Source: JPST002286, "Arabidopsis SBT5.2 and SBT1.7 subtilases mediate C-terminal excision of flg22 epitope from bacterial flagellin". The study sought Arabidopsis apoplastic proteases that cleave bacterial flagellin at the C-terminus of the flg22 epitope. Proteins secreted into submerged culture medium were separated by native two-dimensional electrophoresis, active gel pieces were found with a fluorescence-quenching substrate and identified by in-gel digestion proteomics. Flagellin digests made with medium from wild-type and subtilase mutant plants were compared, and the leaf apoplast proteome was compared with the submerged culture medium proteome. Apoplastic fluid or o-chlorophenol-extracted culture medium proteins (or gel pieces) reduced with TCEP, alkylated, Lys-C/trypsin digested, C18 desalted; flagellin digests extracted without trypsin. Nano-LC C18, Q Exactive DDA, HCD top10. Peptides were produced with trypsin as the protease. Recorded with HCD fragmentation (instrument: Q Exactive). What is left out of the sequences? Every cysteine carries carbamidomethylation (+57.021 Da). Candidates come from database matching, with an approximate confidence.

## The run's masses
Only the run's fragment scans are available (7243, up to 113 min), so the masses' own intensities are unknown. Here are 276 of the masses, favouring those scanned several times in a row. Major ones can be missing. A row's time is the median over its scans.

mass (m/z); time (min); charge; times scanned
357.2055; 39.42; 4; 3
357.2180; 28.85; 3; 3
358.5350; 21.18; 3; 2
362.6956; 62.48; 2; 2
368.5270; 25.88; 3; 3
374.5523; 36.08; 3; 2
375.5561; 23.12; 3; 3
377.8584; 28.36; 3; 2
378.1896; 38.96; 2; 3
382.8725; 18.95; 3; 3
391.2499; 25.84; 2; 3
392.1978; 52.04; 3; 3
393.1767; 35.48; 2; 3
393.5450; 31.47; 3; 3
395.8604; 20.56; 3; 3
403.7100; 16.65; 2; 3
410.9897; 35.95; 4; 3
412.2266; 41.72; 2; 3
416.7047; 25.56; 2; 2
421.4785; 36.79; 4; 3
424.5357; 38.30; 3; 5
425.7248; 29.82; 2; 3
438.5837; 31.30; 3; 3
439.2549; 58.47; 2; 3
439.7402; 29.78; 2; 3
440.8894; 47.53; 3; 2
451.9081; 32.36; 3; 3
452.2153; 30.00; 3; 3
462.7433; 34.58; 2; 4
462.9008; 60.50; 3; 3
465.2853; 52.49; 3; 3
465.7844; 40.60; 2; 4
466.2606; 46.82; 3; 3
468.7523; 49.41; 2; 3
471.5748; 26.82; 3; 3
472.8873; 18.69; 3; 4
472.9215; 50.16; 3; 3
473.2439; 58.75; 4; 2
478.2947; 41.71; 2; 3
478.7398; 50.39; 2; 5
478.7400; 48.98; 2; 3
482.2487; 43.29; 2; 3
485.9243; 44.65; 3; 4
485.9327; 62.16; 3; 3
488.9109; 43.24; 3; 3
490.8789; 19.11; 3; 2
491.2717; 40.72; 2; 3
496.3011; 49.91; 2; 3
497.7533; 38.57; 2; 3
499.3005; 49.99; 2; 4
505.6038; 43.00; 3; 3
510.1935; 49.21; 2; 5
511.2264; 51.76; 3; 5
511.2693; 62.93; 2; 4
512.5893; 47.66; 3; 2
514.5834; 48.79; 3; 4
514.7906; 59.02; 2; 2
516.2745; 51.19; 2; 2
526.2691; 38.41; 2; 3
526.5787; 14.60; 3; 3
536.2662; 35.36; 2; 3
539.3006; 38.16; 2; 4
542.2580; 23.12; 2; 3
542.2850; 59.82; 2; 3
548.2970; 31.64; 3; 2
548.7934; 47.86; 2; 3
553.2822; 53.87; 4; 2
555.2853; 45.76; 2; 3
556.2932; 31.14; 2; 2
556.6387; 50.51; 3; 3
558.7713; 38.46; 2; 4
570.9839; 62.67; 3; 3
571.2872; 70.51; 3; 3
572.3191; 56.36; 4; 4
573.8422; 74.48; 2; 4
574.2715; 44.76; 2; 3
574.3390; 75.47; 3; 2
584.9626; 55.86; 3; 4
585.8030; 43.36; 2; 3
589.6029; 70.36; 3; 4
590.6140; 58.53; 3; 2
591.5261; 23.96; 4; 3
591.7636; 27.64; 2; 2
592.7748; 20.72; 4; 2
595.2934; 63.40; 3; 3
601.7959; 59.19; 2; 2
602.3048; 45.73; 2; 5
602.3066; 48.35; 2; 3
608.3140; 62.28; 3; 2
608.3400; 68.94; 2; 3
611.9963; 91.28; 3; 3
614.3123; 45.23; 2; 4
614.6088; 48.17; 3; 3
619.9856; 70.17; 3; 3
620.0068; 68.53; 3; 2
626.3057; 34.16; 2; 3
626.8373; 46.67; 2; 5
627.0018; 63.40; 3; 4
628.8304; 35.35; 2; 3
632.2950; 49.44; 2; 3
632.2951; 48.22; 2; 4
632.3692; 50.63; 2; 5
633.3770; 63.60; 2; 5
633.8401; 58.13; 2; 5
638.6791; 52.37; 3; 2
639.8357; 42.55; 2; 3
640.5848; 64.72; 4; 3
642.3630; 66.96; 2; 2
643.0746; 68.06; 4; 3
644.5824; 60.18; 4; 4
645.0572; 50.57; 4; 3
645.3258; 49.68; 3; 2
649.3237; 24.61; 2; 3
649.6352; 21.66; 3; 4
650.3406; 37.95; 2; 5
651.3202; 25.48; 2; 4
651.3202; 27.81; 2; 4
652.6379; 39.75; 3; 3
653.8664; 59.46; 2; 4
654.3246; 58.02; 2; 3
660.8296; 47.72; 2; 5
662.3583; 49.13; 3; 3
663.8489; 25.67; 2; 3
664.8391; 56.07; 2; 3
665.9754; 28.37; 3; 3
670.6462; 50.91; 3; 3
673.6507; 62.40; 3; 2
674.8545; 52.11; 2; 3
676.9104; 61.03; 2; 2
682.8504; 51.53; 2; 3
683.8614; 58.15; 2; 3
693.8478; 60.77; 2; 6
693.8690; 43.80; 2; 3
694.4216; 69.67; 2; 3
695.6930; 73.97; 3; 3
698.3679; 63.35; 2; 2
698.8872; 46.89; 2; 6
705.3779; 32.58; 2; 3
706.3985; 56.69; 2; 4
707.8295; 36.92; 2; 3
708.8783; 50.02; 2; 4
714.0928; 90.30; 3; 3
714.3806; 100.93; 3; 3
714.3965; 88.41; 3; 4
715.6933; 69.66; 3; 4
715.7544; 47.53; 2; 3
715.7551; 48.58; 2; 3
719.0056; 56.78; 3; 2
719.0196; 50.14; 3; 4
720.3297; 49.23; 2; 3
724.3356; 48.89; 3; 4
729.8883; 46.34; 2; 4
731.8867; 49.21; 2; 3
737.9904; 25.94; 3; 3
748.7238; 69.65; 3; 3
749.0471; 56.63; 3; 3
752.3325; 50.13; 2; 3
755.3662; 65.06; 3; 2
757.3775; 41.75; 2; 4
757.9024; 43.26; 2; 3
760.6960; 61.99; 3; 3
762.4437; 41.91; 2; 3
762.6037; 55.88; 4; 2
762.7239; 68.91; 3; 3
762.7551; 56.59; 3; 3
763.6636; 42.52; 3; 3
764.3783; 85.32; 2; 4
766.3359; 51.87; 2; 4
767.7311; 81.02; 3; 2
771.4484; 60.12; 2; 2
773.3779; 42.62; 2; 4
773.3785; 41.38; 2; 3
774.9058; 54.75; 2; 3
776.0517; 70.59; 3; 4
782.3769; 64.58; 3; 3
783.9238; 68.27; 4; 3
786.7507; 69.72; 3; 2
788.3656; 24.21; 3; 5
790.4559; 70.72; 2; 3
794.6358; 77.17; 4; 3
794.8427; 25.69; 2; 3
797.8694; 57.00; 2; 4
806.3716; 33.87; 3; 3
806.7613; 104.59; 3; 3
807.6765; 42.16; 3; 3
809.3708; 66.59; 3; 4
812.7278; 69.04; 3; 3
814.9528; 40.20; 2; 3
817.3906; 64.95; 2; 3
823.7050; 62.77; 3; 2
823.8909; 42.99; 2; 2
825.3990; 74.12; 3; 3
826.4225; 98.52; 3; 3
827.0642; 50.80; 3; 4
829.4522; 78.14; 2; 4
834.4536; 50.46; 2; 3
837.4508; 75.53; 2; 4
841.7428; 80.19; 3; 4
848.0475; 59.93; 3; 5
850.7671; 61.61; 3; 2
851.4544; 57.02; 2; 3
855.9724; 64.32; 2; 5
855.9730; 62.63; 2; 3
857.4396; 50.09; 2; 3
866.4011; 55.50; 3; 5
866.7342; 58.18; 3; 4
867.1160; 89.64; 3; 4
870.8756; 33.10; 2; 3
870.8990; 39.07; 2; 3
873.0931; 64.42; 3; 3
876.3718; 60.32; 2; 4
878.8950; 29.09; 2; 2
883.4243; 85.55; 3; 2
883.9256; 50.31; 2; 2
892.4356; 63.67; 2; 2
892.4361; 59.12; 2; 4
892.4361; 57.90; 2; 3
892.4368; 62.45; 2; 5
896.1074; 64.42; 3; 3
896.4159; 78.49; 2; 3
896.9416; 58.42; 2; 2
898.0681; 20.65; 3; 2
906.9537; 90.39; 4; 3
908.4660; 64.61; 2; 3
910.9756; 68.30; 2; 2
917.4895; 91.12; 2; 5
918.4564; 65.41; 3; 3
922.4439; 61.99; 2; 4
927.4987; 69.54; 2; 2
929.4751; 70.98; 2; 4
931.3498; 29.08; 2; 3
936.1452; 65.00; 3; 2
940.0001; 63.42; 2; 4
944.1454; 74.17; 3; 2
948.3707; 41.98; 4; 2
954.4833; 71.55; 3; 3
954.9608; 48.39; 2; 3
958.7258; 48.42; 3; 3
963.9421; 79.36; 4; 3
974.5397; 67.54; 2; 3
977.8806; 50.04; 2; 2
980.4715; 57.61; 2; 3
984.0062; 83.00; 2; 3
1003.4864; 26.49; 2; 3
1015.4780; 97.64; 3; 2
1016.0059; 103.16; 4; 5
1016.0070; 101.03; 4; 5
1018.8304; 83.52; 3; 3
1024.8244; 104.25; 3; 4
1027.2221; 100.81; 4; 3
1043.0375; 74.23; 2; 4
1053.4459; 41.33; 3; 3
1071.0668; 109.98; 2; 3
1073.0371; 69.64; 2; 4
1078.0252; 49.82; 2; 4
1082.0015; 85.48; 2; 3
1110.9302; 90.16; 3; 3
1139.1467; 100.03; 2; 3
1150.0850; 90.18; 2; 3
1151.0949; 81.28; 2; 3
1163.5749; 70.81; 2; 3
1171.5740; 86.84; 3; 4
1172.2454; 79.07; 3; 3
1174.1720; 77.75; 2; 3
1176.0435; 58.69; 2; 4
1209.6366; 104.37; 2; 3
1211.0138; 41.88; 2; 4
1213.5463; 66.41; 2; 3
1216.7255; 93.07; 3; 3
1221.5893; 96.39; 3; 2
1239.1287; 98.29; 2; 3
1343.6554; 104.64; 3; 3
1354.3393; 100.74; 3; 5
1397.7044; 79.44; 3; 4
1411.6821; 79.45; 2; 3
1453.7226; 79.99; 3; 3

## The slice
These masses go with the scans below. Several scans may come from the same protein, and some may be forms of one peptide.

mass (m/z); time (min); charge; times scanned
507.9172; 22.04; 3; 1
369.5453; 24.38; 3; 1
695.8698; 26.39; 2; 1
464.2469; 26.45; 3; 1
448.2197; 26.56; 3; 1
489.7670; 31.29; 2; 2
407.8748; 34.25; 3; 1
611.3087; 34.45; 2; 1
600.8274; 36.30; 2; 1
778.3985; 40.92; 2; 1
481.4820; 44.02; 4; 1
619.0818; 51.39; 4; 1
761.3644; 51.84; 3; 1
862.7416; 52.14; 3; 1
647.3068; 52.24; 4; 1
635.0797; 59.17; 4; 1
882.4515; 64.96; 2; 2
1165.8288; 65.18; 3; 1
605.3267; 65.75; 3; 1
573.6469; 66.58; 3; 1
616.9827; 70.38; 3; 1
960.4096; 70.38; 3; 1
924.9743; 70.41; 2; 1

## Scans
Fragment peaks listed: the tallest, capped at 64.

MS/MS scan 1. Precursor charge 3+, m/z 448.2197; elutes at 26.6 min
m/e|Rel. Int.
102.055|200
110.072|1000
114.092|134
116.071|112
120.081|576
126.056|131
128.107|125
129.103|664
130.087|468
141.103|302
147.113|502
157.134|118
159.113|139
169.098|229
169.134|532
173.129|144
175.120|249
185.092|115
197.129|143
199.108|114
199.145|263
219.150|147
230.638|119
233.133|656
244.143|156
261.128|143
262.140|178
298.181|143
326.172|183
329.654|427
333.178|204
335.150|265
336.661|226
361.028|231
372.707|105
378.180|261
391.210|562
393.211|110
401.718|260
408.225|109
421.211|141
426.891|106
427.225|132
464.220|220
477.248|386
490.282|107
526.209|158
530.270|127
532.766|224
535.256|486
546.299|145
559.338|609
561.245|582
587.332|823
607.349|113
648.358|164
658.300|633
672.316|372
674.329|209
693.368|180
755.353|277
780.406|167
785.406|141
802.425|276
Marked peaks: 147.113 y1 +K, 262.140 y2 +D, 333.178 y3 +A, 464.220 y4 +M, 535.256 y5 +A, 672.316 y6 +H, 336.661 y6^2+, 785.406 y7 +I, 477.248 y9^2+ +PA, 261.128 b2 +M(ox)I, 129.103 y1-18, 130.087 y1-17, 532.766 y10-18^2+, 197.129 b2-64, 326.172 b3-64, 607.349 b6-64, 233.133 a2, 426.891 parent-64^3+, 490.282 int(PAIHA), 102.055 imm E, 110.072 imm H, 427.225 parent-64^3+ isotope
Best hit: M(ox)IEPAIHAMADK (prob. 99%)
Likely also present: SRFPVPPPECR (3+, m/z 447.90): 175.120 y1, 244.143 b2, 335.150 y2, 391.210 b3, 561.245 y4, 587.332 b5, 658.300 y5, 755.353 y6

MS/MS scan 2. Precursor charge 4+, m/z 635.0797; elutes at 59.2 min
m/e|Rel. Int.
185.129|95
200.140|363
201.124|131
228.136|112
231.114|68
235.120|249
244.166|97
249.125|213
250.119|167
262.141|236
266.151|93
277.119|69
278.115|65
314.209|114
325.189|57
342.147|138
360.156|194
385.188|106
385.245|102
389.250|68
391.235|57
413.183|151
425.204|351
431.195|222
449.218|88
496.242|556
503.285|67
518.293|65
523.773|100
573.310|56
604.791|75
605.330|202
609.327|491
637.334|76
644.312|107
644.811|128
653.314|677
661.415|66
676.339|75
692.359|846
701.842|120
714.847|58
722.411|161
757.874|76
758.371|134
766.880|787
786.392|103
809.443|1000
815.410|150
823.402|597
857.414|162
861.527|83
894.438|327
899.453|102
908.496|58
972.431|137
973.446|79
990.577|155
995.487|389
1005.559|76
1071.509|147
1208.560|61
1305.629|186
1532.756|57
Marked peaks: 262.141 y2 +DK, 425.204 y3 +Y, 496.242 y4 +A, 609.327 y5 +I, 722.411 y6 +L, 809.443 y7 +S, 1005.559 y9 +PV, 503.285 y9^2+, 228.136 b2 +NL, 325.189 b3 +P, 676.339 b6 +HVD, 523.773 b9^2+ +VRD, 573.310 b10^2+ +V, 637.334 b11^2+ +Q, 1532.756 b14 +GSD, 766.880 b14^2+, 815.410 b15^2+ +P, 757.874 b14-18^2+, 899.453 b17-18^2+, 200.140 a2, 185.129 int(IA), 201.124 int(SL), 235.120 int(PH), 314.209 int(SLI), 385.245 int(SLIA), 449.218 int(PHVD), 758.371 b14-18^2+ isotope
Best hit: NLPHVDVRDVQGSDPVSLIAYDK (prob. 99%)

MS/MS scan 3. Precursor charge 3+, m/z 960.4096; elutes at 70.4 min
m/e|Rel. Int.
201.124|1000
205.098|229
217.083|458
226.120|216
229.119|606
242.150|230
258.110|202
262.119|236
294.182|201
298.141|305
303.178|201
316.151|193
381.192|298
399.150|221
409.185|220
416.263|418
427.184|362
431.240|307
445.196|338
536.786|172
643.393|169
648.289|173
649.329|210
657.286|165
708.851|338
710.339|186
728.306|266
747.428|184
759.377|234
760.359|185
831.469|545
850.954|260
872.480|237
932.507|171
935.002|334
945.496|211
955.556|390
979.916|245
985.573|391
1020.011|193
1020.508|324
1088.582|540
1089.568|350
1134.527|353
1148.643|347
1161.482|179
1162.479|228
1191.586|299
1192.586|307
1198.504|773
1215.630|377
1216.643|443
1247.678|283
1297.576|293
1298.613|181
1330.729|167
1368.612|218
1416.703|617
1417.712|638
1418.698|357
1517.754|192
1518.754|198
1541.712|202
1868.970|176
Marked peaks: 1198.504 y10, 1297.576 y11 +V, 1368.612 y12 +A, 1161.482 y20^2+, 229.119 b2 +DL, 316.151 b3 +S, 445.196 b4 +E, 381.192 y3-17, 979.916 y17-17^2+, 298.141 b3-18, 427.184 b4-18, 201.124 a2, 399.150 int(TCH)
Best hit: DLSELDCAQCFATAVGSFM(ox)TTCHNK (prob. 90%)

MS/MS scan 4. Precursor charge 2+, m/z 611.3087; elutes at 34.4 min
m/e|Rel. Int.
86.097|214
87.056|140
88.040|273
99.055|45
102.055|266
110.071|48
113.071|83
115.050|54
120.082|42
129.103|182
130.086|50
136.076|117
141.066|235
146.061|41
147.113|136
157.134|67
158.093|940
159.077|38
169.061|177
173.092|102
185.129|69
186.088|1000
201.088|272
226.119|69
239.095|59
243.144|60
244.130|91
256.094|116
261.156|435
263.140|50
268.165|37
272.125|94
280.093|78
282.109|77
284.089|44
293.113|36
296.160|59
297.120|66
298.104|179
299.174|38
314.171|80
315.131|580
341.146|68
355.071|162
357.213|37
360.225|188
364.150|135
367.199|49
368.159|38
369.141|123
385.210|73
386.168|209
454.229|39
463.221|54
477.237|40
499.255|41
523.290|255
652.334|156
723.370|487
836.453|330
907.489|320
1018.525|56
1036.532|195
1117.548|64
Marked peaks: 147.113 y1 +K, 261.156 y2 +N, 360.225 y3 +V, 523.290 y4 +Y, 652.334 y5 +E, 723.370 y6 +A, 836.453 y7 +L, 907.489 y8 +A, 1036.532 y9 +E, 186.088 b2 +NA, 315.131 b3 +E, 386.168 b4 +A, 499.255 b5 +L, 129.103 y1-18, 130.086 y1-17, 243.144 y2-18, 244.130 y2-17, 1018.525 y9-18, 169.061 b2-17, 297.120 b3-18, 298.104 b3-17, 368.159 b4-18, 369.141 b4-17, 87.056 a1, 158.093 a2, 157.134 int(AL-28), 173.092 int(AE-28), 185.129 int(AL), 201.088 int(AE), 263.140 int(YV), 272.125 int(AEA), 293.113 int(EY), 296.160 int(EAL-18), 314.171 int(EAL), 364.150 int(AEY), 385.210 int(AEAL), 463.221 int(AEYV), 477.237 int(LAEY), 86.097 imm L/I, 102.055 imm E, 136.076 imm Y
Best hit: NAEALAEYVNK (prob. 99%)

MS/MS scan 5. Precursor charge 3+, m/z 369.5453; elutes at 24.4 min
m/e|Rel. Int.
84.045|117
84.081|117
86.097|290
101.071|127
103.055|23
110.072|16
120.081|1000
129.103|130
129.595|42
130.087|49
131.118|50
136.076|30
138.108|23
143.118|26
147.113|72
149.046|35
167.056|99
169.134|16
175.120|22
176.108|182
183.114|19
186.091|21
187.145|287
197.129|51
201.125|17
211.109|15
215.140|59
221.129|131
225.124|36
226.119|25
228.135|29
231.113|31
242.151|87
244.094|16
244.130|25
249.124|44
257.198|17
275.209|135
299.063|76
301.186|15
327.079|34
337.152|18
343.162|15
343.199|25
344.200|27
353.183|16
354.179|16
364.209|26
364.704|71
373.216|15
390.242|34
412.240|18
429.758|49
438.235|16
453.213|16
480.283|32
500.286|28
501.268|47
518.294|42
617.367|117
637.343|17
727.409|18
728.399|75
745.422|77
Marked peaks: 147.113 y1 +K, 275.209 y2 +K, 138.108 y2^2+, 390.242 y3 +D, 518.294 y4 +Q, 617.367 y5 +V, 745.422 y6 +Q, 373.216 y6^2+, 429.758 y7^2+ +L, 480.283 y8^2+ +T, 249.124 b2 +FT, 129.103 y1-18, 130.087 y1-17, 257.198 y2-18, 129.595 y2-17^2+, 500.286 y4-18, 501.268 y4-17, 727.409 y6-18, 728.399 y6-17, 364.209 y6-18^2+, 364.704 y6-17^2+, 231.113 b2-18, 344.200 b3-18, 221.129 a2, 187.145 int(TL-28), 197.129 int(TL-18), 215.140 int(TL), 228.135 int(QV), 242.151 int(LQ), 244.094 int(QD), 244.130 int(DK), 343.162 int(VQD), 343.199 int(TLQ), 84.045 imm Q-17, 84.081 imm K-17, 86.097 imm L/I, 101.071 imm Q, 120.081 imm F
Best hit: FTLQVQDKK (prob. 99%)

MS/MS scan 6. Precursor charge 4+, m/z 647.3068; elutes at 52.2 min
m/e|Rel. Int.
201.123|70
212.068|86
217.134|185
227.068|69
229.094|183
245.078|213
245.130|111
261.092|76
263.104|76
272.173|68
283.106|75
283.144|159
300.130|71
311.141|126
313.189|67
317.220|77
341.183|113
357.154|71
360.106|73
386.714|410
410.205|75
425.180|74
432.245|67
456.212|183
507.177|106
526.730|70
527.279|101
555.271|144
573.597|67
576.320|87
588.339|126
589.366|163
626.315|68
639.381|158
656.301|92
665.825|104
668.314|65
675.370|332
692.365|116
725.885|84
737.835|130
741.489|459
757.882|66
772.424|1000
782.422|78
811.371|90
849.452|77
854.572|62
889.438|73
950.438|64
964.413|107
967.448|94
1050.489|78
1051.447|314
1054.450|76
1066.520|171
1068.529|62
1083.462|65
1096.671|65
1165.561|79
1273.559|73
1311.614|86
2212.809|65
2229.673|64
Marked peaks: 317.220 y3 +VAK, 432.245 y4 +D, 588.339 y6 +GV, 675.370 y7 +S, 772.424 y8 +P, 386.714 y8^2+, 229.094 b2 +NN, 300.130 b3 +A, 357.154 b4 +G, 967.448 b9, 1066.520 b10 +V, 201.123 y2-17, 212.068 b2-17, 283.106 b3-17, 313.189 int(NVV), 341.183 int(PSGV), 360.106 int(DED), 456.212 int(PSGVD), 507.177 int(FDED)
Best hit: NNAGYPHNVVFDEDEIPSGVDVAK (prob. 90%)

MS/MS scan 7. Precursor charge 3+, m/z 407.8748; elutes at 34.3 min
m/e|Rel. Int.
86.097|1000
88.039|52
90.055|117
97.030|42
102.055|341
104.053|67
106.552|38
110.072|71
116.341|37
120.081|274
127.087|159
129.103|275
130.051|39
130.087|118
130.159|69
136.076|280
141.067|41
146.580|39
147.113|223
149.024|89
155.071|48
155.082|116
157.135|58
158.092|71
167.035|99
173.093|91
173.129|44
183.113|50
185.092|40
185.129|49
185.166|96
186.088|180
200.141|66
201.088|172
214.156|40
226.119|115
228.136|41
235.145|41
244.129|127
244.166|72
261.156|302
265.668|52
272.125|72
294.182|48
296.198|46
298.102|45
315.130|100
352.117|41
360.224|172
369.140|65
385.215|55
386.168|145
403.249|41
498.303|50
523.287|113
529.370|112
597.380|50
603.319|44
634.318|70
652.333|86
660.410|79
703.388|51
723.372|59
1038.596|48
Same neutral mass as scan 4, in a different charge state and at about the same time. Shared peaks include that scan's b3, b4, y1, y2, y3, y4, y5 and y6.
Marked peaks: 147.113 y1 +K, 261.156 y2 +N, 360.224 y3 +V, 523.287 y4 +Y, 652.333 y5 +E, 723.372 y6 +A, 186.088 b2 +NA, 315.130 b3 +E, 386.168 b4 +A, 129.103 y1-18, 130.087 y1-17, 244.129 y2-17, 634.318 y5-18, 298.102 b3-17, 369.140 b4-17, 158.092 a2, 157.135 int(AL-28), 173.093 int(AE-28), 185.129 int(AL), 201.088 int(AE), 272.125 int(AEA), 86.097 imm L/I, 102.055 imm E, 136.076 imm Y
Best hit: NAEALAEYVNK (prob. 99%)

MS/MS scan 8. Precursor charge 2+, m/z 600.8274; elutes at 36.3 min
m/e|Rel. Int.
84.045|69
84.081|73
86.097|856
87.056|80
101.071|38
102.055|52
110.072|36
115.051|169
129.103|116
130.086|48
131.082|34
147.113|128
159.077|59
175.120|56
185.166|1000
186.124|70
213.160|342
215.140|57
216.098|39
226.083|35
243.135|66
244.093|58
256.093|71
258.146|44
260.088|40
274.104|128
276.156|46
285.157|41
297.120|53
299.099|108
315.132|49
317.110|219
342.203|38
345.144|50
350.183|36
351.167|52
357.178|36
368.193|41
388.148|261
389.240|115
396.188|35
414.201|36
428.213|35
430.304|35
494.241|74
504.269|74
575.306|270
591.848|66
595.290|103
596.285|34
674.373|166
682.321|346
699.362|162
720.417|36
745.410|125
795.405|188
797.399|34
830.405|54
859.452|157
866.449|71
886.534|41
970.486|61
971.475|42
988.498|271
Marked peaks: 147.113 y1 +K, 276.156 y2 +E, 389.240 y3 +L, 504.269 y4 +D, 575.306 y5 +A, 674.373 y6 +V, 745.410 y7 +A, 859.452 y8 +N, 988.498 y9 +E, 213.160 b2 +VI, 342.203 b3 +E, 129.103 y1-18, 130.086 y1-17, 258.146 y2-18, 970.486 y9-18, 971.475 y9-17, 185.166 a2, 215.140 int(IE-28), 216.098 int(EN-28), 226.083 int(EN-18), 243.135 int(IE), 244.093 int(EN), 285.157 int(NAV), 297.120 int(ENA-18), 315.132 int(ENA), 357.178 int(IEN), 414.201 int(ENAV), 428.213 int(IENA), 84.045 imm E-18, 84.081 imm K-17, 86.097 imm L/I, 87.056 imm N, 102.055 imm E
Best hit: VIENAVADLEK (prob. 99%)

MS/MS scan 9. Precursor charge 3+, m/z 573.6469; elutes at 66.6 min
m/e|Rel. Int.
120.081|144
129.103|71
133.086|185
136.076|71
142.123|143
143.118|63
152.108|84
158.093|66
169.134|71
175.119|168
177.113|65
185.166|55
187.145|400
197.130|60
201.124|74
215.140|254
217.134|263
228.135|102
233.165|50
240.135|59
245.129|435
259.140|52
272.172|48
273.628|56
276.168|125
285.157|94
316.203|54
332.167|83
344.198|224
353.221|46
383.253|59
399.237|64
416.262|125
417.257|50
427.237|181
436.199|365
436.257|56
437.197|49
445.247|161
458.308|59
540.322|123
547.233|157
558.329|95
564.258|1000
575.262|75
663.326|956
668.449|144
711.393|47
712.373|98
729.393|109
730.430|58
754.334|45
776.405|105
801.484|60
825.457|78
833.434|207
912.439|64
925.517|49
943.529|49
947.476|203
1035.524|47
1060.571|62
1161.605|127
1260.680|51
Marked peaks: 175.119 y1 +R, 276.168 y2 +T, 436.199 y3 +C, 564.258 y4 +Q, 663.326 y5 +V, 332.167 y5^2+, 776.405 y6 +L, 833.434 y7 +G, 947.476 y8 +N, 1161.605 y10 +TL, 1260.680 y11 +V, 215.140 b2 +LT, 558.329 b5 +PFV, 943.529 b9, 158.093 y1-17, 259.140 y2-17, 547.233 y4-17, 273.628 y4-18^2+, 197.130 b2-18, 540.322 b5-18, 925.517 b9-18, 187.145 a2, 201.124 int(VT), 217.134 int(PF-28), 228.135 int(LN), 245.129 int(PF), 285.157 int(LNG), 344.198 int(PFV), 445.247 int(TPFV), 120.081 imm F
Best hit: LTPFVTLNGLVQCTR (prob. 99%)

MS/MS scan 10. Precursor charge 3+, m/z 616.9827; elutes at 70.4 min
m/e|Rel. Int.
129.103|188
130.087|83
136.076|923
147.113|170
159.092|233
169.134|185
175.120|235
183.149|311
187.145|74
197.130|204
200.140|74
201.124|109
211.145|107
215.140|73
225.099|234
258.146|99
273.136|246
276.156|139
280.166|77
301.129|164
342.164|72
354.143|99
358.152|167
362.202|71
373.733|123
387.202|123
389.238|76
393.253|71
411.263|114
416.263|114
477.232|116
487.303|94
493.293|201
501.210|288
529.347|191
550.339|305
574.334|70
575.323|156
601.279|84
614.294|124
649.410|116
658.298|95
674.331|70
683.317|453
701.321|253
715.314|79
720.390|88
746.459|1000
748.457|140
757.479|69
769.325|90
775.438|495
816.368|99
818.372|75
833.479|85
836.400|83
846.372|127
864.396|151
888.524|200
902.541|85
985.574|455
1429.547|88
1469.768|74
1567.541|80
Marked peaks: 175.120 y1 +R, 550.339 y4 +YVL, 649.410 y5 +V, 746.459 y6 +P, 373.733 y6^2+, 301.129 b2 +NW, 358.152 b3 +G, 601.279 b5-17, 715.314 b6-17, 273.136 a2, 136.076 imm Y, 159.092 imm W
Best hit: NWGLFNANGEPVYVLR (prob. 90%)

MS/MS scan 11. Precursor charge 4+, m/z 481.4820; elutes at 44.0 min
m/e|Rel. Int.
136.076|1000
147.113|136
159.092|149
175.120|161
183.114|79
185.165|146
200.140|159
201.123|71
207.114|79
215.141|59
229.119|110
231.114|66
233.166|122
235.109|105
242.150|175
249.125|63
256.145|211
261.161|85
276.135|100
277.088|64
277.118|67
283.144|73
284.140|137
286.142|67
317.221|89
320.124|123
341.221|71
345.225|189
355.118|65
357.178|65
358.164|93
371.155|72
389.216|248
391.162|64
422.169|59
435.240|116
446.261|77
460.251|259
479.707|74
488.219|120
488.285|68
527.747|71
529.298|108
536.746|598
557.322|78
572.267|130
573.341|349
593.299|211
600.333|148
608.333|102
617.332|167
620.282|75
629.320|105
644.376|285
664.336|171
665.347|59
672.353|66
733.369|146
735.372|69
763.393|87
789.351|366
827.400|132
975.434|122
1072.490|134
Marked peaks: 147.113 y1 +K, 435.240 y3 +CK, 629.320 y5 +GH, 789.351 y6 +C, 975.434 y7 +W, 488.219 y7^2+, 1072.490 y8 +P, 536.746 y8^2+, 358.164 y8^3+, 572.267 y9^2+ +A, 242.150 b3 +GAL, 341.221 b4 +V, 617.332 b6 +EF, 479.707 y7-17^2+, 355.118 int(CGH), 136.076 imm Y, 159.092 imm W
Best hit: GALVEFYAPWCGHCKK (prob. 99%)
Likely also present: GDFAIDIGR (2+, m/z 482.25): 175.120 y1, 320.124 b3, 345.225 y3, 391.162 b4, 460.251 y4, 573.341 y5, 644.376 y6

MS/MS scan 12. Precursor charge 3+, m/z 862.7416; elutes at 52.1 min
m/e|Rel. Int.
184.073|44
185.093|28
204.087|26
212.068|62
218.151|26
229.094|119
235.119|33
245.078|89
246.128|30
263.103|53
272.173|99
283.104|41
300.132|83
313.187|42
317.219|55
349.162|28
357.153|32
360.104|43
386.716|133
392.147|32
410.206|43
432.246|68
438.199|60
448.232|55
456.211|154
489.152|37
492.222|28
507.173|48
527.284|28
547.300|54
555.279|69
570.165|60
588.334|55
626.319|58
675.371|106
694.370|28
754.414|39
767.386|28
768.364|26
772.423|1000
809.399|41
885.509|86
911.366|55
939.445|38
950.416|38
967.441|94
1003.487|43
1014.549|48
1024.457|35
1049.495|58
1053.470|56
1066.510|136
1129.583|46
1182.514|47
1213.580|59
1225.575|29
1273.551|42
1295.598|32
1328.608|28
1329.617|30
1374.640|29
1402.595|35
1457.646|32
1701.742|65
Same neutral mass as scan 6, in a different charge state and at about the same time. Shared peaks include that scan's b9, b10, y3, y4, y6, y7, y8 and y8^2+.
Marked peaks: 218.151 y2 +AK, 317.219 y3 +V, 432.246 y4 +D, 588.334 y6 +GV, 675.371 y7 +S, 772.423 y8 +P, 386.716 y8^2+, 885.509 y9 +I, 1014.549 y10 +E, 1129.583 y11 +D, 229.094 b2 +NN, 300.132 b3 +A, 357.153 b4 +G, 967.441 b9, 1066.510 b10 +V, 1213.580 b11 +F, 1328.608 b12 +D, 1457.646 b13 +E, 754.414 y8-18, 212.068 b2-17, 283.104 b3-17, 950.416 b9-17, 939.445 a9, 185.093 int(PS), 235.119 int(PH), 245.078 int(DE), 263.103 int(FD), 313.187 int(NVV), 349.162 int(PHN), 360.104 int(DED), 392.147 int(FDE), 448.232 int(PHNV), 456.211 int(PSGVD), 489.152 int(DEDE), 507.173 int(FDED), 547.300 int(PHNVV), 555.279 int(PSGVDV), 694.370 int(PHNVVF), 1329.617 b12 isotope
Best hit: NNAGYPHNVVFDEDEIPSGVDVAK (prob. 99%)

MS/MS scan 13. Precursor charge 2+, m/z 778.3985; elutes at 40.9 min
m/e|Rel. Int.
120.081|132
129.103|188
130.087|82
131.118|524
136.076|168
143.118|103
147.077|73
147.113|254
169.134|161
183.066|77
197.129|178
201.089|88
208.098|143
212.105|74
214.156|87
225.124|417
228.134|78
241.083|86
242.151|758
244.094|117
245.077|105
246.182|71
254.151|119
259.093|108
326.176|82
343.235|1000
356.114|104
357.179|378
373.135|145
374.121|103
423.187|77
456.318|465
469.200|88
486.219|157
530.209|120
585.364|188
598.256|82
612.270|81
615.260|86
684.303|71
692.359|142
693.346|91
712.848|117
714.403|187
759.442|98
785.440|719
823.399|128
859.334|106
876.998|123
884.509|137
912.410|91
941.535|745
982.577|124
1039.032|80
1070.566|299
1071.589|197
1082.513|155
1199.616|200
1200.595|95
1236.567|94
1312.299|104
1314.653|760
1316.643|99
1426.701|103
Marked peaks: 147.113 y1 +K, 246.182 y2 +V, 343.235 y3 +P, 456.318 y4 +L, 585.364 y5 +E, 714.403 y6 +E, 785.440 y7 +A, 884.509 y8 +V, 941.535 y9 +G, 1070.566 y10 +E, 1199.616 y11 +E, 1314.653 y12 +D, 242.151 b2 +LQ, 357.179 b3 +D, 486.219 b4 +E, 615.260 b5 +E, 129.103 y1-18, 130.087 y1-17, 712.848 y13-18^2+, 225.124 b2-17, 469.200 b4-17, 214.156 a2, 169.134 int(PV-28), 197.129 int(PV), 201.089 int(AE), 228.134 int(GVA), 241.083 int(EE-18), 244.094 int(QD), 245.077 int(DE), 259.093 int(EE), 373.135 int(QDE), 374.121 int(DEE)
Best hit: LQDEEGVAEELPVK (prob. 99%)

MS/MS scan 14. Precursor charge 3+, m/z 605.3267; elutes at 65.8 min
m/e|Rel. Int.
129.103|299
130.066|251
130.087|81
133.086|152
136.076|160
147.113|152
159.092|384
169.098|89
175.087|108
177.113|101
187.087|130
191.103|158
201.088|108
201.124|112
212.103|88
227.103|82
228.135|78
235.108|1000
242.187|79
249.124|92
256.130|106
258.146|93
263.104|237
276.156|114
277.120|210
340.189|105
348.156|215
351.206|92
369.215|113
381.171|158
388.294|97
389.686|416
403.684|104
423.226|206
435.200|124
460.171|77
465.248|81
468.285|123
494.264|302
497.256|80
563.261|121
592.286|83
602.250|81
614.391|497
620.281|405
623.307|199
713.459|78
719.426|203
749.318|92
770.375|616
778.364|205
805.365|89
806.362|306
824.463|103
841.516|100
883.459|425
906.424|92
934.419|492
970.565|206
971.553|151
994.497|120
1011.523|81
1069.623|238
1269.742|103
Marked peaks: 147.113 y1 +K, 388.294 y3 +LK, 614.391 y5 +PE, 713.459 y6 +V, 841.516 y7 +Q, 970.565 y8 +E, 1069.623 y9 +V, 1269.742 y11 +SL, 719.426 y13^2+ +PA, 263.104 b2 +DF, 129.103 y1-18, 130.087 y1-17, 235.108 a2, 256.130 int(PAS), 340.189 int(PEL), 369.215 int(PASL), 468.285 int(PELK)
Best hit: DFNPASLVEQVPELKK (prob. 99%)

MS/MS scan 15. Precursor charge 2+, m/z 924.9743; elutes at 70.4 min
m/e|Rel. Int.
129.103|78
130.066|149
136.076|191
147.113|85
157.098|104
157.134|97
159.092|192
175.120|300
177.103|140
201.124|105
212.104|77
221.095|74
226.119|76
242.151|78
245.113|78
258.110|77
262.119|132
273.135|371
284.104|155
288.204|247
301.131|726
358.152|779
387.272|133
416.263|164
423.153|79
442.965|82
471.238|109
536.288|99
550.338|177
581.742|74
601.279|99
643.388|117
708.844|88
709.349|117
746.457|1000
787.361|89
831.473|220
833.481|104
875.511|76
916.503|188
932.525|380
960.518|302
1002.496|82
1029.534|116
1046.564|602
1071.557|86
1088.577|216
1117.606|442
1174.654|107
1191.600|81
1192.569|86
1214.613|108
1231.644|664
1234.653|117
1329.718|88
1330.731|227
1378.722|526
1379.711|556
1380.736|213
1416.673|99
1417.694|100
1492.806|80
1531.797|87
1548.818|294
The same neutral mass as scan 10, in a different charge state and at about the same time. Recurring here: scan 10's b2, b3, y1, y4 and y6.
Marked peaks: 175.120 y1 +R, 288.204 y2 +L, 387.272 y3 +V, 550.338 y4 +Y, 746.457 y6 +PV, 875.511 y7 +E, 932.525 y8 +G, 1046.564 y9 +N, 1117.606 y10 +A, 1231.644 y11 +N, 1378.722 y12 +F, 1548.818 y14 +GL, 301.131 b2 +NW, 358.152 b3 +G, 471.238 b4 +L, 1029.534 y9-17, 1214.613 y11-17, 1531.797 y14-17, 284.104 b2-17, 601.279 b5-17, 273.135 a2, 262.119 int(FN), 136.076 imm Y, 159.092 imm W
Best hit: NWGLFNANGEPVYVLR (prob. 99%)

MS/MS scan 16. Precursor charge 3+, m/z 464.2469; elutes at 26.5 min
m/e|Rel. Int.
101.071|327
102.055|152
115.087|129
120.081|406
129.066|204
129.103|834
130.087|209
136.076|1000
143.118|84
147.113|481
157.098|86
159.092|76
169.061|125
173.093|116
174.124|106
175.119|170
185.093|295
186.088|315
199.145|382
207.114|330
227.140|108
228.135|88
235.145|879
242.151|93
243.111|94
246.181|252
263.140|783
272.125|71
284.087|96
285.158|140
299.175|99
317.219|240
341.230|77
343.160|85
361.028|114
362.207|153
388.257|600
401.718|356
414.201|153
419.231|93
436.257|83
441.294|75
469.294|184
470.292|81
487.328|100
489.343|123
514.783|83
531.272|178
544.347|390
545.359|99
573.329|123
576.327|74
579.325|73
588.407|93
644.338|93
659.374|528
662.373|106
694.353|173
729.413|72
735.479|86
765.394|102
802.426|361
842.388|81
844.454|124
Marked peaks: 147.113 y1 +K, 246.181 y2 +V, 317.219 y3 +A, 388.257 y4 +A, 487.328 y5 +V, 544.347 y6 +G, 659.374 y7 +D, 844.454 y9 +GQ, 263.140 b2 +VY, 362.207 b3 +V, 419.231 b4 +G, 129.103 y1-18, 130.087 y1-17, 235.145 a2, 157.098 int(VG), 186.088 int(GQ), 228.135 int(GVA), 242.151 int(VAA), 243.111 int(GQG), 272.125 int(DGV), 285.158 int(VGQ), 299.175 int(GVAA), 343.160 int(DGVA), 101.071 imm Q, 136.076 imm Y
Best hit: VYVGQGQDGVAAVK (prob. 99%)

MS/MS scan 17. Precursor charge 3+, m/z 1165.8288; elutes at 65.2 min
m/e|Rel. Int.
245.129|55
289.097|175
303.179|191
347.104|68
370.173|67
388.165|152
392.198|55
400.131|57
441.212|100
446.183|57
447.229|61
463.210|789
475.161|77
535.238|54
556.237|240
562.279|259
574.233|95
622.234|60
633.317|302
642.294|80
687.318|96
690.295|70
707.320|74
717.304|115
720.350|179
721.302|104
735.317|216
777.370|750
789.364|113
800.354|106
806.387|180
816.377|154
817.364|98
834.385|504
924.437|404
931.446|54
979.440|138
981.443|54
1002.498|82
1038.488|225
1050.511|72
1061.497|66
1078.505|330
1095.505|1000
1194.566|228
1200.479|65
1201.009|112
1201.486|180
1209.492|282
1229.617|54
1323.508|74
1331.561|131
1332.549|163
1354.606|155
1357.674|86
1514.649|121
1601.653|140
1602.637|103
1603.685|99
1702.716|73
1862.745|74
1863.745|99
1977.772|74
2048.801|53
Marked peaks: 303.179 y3 +AGR, 463.210 y4 +C, 562.279 y5 +V, 633.317 y6 +A, 720.350 y7 +S, 777.370 y8 +G, 924.437 y9 +F, 1038.488 y10 +N, 1095.505 y11 +G, 1194.566 y12 +V, 1354.606 y13 +C, 1514.649 y14 +C, 1601.653 y15 +S, 1702.716 y16 +T, 1862.745 y17 +C, 1977.772 y18 +D, 2048.801 y19 +A, 1209.492 y23^2+, 1331.561 y25^2+ +PF, 447.229 b4, 735.317 b7 +CGA, 834.385 b8 +V, 931.446 b9 +P, 1078.505 b10 +F, 446.183 y4-17, 1200.479 y23-18^2+, 717.304 b7-18, 816.377 b8-18, 707.320 a7, 806.387 a8, 1050.511 a10, 245.129 int(PF), 289.097 int(CGA), 347.104 int(GEC), 370.173 int(PGTN), 388.165 int(CGAV), 441.212 int(PGTNA), 556.237 int(PGTNAD), 1863.745 y17 isotope
Best hit: FLGECGAVPFPGTNADCTSCCVGNFGSAVCAGR (prob. 99%)

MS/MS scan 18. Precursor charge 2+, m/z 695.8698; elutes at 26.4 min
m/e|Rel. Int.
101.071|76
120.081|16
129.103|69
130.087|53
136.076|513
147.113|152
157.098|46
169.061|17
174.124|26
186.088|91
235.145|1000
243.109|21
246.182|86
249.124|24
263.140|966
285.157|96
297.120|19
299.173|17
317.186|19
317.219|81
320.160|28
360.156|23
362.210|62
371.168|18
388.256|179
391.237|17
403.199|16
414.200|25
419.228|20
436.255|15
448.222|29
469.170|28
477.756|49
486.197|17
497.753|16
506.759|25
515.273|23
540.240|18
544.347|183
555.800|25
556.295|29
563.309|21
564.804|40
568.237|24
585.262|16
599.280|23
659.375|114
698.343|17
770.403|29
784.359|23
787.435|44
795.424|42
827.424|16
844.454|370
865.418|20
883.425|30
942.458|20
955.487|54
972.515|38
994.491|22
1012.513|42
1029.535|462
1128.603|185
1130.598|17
Same neutral mass as scan 16, at another charge and at about the same time. Shared peaks include that scan's b4, y1, y2, y3, y4, y6, y7 and y9.
Marked peaks: 147.113 y1 +K, 246.182 y2 +V, 317.219 y3 +A, 388.256 y4 +A, 544.347 y6 +GV, 659.375 y7 +D, 787.435 y8 +Q, 844.454 y9 +G, 972.515 y10 +Q, 1029.535 y11 +G, 515.273 y11^2+, 1128.603 y12 +V, 564.804 y12^2+, 263.140 b2 +VY, 362.210 b3 +V, 419.228 b4 +G, 129.103 y1-18, 130.087 y1-17, 770.403 y8-17, 827.424 y9-17, 955.487 y10-17, 477.756 y10-18^2+, 1012.513 y11-17, 506.759 y11-17^2+, 555.800 y12-18^2+, 556.295 y12-17^2+, 235.145 a2, 391.237 a4, 157.098 int(VG), 186.088 int(GQ), 243.109 int(GQG), 285.157 int(VGQ), 299.173 int(GVAA), 320.160 int(YVG), 371.168 int(GQGQ), 448.222 int(YVGQ), 101.071 imm Q, 136.076 imm Y
Best hit: VYVGQGQDGVAAVK (prob. 99%)

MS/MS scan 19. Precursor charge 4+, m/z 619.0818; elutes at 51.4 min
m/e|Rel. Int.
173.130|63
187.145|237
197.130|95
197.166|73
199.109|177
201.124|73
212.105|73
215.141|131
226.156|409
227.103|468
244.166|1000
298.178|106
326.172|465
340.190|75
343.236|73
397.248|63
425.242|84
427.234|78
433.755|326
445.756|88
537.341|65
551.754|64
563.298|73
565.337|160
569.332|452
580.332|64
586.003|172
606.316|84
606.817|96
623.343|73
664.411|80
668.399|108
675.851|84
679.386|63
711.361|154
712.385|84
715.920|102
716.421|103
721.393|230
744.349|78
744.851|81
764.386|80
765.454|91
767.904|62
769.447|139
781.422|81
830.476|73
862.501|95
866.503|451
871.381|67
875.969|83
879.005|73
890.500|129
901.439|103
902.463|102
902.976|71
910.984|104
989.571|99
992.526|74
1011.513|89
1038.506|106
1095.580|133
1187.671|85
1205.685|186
Marked peaks: 244.166 y2 +PK, 343.236 y3 +V, 781.422 y7, 1095.580 y10 +NSI, 427.234 b12^3+, 910.984 b18^2+, 992.526 b19^2+ +Y, 226.156 y2-18, 764.386 y7-17, 679.386 b6-17, 563.298 b11-17^2+, 902.463 b18-17^2+
Best hit: KIIGFHGFAGNHVNSIGAYFVPK (prob. 90%)
Likely also present: VPEVPKPELPTVPEVPK (3+, m/z 619.03): 197.130 b2, 326.172 b3, 425.242 b4, 569.332 y5, 668.399 y6, 769.447 y7, 866.503 y8, 989.571 b9, 1187.671 b11, 1205.685 y11

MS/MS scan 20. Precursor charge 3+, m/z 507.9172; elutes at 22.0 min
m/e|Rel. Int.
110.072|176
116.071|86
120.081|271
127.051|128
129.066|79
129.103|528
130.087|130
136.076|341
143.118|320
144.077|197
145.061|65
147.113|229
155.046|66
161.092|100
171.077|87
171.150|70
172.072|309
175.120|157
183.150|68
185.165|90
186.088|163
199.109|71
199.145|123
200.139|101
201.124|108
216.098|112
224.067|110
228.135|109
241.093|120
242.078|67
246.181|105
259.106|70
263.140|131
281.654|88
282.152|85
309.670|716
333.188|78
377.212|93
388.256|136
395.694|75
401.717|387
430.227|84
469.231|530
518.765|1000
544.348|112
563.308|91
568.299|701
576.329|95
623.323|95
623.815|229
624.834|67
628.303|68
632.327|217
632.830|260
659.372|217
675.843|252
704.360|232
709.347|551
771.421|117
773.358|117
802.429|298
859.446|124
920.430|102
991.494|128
Marked peaks: 175.120 y1 +R, 333.188 y3 +GT, 309.670 y5^2+ +ER, 395.694 y7^2+ +GD, 469.231 y8^2+ +F, 518.765 y9^2+ +V, 568.299 y10^2+ +V, 632.327 y11^2+ +Q, 675.843 y12^2+ +S, 704.360 y13^2+ +G, 172.072 b2 +NG, 259.106 b3 +S, 773.358 y7-17, 920.430 y8-17, 623.323 y11-18^2+, 623.815 y11-17^2+, 155.046 b2-17, 241.093 b3-18, 242.078 b3-17, 144.077 a2, 127.051 int(GS-18), 145.061 int(GS), 171.150 int(VV-28), 199.145 int(VV), 200.139 int(QV-28), 216.098 int(SQ), 228.135 int(QV), 120.081 imm F, 632.830 y11^2+ isotope
Best hit: NGSQVVFGDERGTR (prob. 99%)

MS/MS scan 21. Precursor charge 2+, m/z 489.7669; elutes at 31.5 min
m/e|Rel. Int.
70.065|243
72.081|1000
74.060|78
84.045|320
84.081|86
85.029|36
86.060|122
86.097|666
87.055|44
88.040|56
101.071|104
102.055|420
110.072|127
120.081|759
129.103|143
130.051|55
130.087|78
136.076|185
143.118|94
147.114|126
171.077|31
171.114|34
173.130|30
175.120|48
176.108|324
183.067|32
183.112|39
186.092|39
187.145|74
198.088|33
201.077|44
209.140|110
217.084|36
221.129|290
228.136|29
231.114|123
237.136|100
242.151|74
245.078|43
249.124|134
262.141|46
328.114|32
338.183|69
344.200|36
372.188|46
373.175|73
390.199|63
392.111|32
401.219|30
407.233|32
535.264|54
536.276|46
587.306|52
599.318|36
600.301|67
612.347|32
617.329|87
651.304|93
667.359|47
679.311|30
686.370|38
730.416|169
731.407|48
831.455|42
Relative to scan 5, the neutral mass is about 128.09 Da lighter. Recurring here: that scan's b2 and y1. Shifted by that mass: that scan's y3 to 262.141 (y2 here), y4 to 390.199 (y3 here), y6 to 617.329 (y5 here).
Marked peaks: 147.114 y1 +K, 262.141 y2 +D, 390.199 y3 +Q, 617.329 y5 +QV, 730.416 y6 +L, 831.455 y7 +T, 249.124 b2 +FT, 129.103 y1-18, 130.087 y1-17, 372.188 y3-18, 373.175 y3-17, 599.318 y5-18, 600.301 y5-17, 407.233 y7-18^2+, 231.114 b2-18, 344.200 b3-18, 221.129 a2, 228.136 int(QV), 242.151 int(LQ), 72.081 imm V, 74.060 imm T, 84.045 imm Q-17, 84.081 imm K-17, 86.097 imm L/I, 88.040 imm D, 101.071 imm Q, 120.081 imm F
Best hit: FTLQVQDK (prob. 99%)

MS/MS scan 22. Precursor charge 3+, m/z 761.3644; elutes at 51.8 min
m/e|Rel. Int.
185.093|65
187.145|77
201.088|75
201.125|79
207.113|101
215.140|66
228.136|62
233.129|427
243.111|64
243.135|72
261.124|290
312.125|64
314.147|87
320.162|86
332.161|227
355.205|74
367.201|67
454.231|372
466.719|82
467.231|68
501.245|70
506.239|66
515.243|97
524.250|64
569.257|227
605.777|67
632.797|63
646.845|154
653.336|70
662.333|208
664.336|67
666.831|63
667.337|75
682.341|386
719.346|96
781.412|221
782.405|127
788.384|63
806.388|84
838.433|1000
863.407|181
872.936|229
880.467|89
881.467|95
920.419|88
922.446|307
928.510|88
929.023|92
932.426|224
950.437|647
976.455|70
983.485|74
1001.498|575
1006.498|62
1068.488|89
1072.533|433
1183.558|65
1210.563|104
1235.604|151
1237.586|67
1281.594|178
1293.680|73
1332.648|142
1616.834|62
Marked peaks: 367.201 y3 +GYK, 454.231 y4 +S, 569.257 y5 +D, 682.341 y6 +L, 781.412 y7 +V, 838.433 y8 +G, 1001.498 y9 +Y, 501.245 y9^2+, 1072.533 y10 +A, 1235.604 y11 +Y, 1332.648 y12 +P, 666.831 y12^2+, 662.333 b6, 719.346 b7 +G, 806.388 b8 +S, 863.407 b9 +G, 950.437 b10 +S, 524.250 b11^2+ +P, 1210.563 b12 +Y, 605.777 b12^2+, 1281.594 b13 +A, 1068.488 b21^2+, 664.336 y6-18, 983.485 y9-18, 312.125 b3-17, 788.384 b8-18, 932.426 b10-18, 466.719 b10-18^2+, 515.243 b11-18^2+, 922.446 a10, 185.093 int(SP), 233.129 int(PY-28), 261.124 int(PY), 320.162 int(YGV), 332.161 int(PYA), 506.239 int(DRFS), 667.337 y12^2+ isotope
Best hit: GDRFSVGSGSPYAYGVLDSGYK (prob. 99%)

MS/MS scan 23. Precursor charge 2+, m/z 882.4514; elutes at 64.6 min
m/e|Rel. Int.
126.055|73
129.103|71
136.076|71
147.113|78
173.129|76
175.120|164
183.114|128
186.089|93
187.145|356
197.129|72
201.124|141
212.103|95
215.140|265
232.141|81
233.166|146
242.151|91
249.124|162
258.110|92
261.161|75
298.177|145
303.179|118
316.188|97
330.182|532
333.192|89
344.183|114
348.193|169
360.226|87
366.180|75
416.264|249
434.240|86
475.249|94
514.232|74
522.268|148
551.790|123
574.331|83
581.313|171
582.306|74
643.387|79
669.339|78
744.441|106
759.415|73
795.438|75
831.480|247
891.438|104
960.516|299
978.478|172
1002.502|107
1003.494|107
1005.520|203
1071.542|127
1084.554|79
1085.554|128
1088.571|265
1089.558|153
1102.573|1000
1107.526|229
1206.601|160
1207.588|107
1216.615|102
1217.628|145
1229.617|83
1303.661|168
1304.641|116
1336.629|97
Marked peaks: 147.113 y1 +K, 333.192 y2 +W, 434.240 y3 +T, 581.313 y4 +F, 1005.520 y8, 1102.573 y9 +P, 551.790 y9^2+, 1216.615 y10 +N, 1303.661 y11 +S, 201.124 b2 +VT, 348.193 b3 +F, 759.415 b7, 1084.554 b10 +PNN, 129.103 y1-18, 891.438 y7-17, 1085.554 y9-17, 183.114 b2-18, 330.182 b3-18, 173.129 a2, 522.268 int(PPNNV), 669.339 int(PPNNVF), 1217.628 y10 isotope
Best hit: VTFISNPPNNVFTWK (prob. 90%)

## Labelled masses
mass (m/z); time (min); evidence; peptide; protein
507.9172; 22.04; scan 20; NGSQVVFGDERGTR; JAL34
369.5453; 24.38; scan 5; FTLQVQDKK; JAL34 (or a close relative)
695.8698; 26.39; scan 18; VYVGQGQDGVAAVK; JAL34
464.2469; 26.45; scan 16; VYVGQGQDGVAAVK; JAL34
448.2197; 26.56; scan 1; M(ox)IEPAIHAMADK; TRX2
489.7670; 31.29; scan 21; FTLQVQDK; JAL34 (or a close relative)
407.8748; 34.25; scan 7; NAEALAEYVNK; PDIL2-1
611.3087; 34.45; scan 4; NAEALAEYVNK; PDIL2-1
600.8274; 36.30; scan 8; VIENAVADLEK; rplE
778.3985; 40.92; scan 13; LQDEEGVAEELPVK; Type VI secretion system contractile sheath small subunit (Q87U75)
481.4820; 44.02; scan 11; GALVEFYAPWCGHCKK; PDIL2-1
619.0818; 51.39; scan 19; KIIGFHGFAGNHVNSIGAYFVPK; JAL34
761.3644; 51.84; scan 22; GDRFSVGSGSPYAYGVLDSGYK; PBE1 (or a close relative)
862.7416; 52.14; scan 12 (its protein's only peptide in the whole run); NNAGYPHNVVFDEDEIPSGVDVAK; DRT112 (rests on one peptide)
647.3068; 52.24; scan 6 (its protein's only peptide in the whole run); NNAGYPHNVVFDEDEIPSGVDVAK; DRT112 (rests on one peptide)
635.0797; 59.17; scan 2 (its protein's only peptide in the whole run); NLPHVDVRDVQGSDPVSLIAYDK; rplD (rests on one peptide)
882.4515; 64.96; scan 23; VTFISNPPNNVFTWK; MATH domain-containing protein (A0A178UBW1)
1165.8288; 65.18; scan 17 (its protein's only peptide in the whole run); FLGECGAVPFPGTNADCTSCCVGNFGSAVCAGR; At1g34047 (rests on one peptide)
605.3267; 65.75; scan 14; DFNPASLVEQVPELKK; Type VI secretion system contractile sheath small subunit (Q87U75)
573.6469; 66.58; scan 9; LTPFVTLNGLVQCTR; CRRSP55
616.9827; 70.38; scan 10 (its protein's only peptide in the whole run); NWGLFNANGEPVYVLR; At1g66250 (rests on one peptide)
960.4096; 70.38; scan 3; DLSELDCAQCFATAVGSFM(ox)TTCHNK; CRRSP55
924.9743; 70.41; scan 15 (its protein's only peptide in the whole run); NWGLFNANGEPVYVLR; At1g66250 (rests on one peptide)

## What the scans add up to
- Scans 3 and 9: 2 peptides of Cysteine-rich repeat secretory protein 55 (CRRSP55, Q9LV60, Arabidopsis thaliana). These scans cover residues 182-221 of its 263 residues.
- Scans 4, 7 and 11: 2 peptides of Protein disulfide-isomerase like 2-1 (PDIL2-1, O22263, Arabidopsis thaliana). These scans cover residues 42-57 and 118-128 of its 361 residues.
- Scans 5, 16, 18, 19, 20 and 21: 5 peptides of Jacalin-related lectin 34 (JAL34, O04310, Arabidopsis thaliana). These scans cover residues 366-396, 431-444 and 449-462 of its 705 residues. 2 of the peptides could also come from a close relative.
- Scans 13 and 14: 2 peptides of Type VI secretion system contractile sheath small subunit (PSPTO_5433, Q87U75, Pseudomonas syringae). These scans cover residues 81-94 and 102-117 of its 168 residues.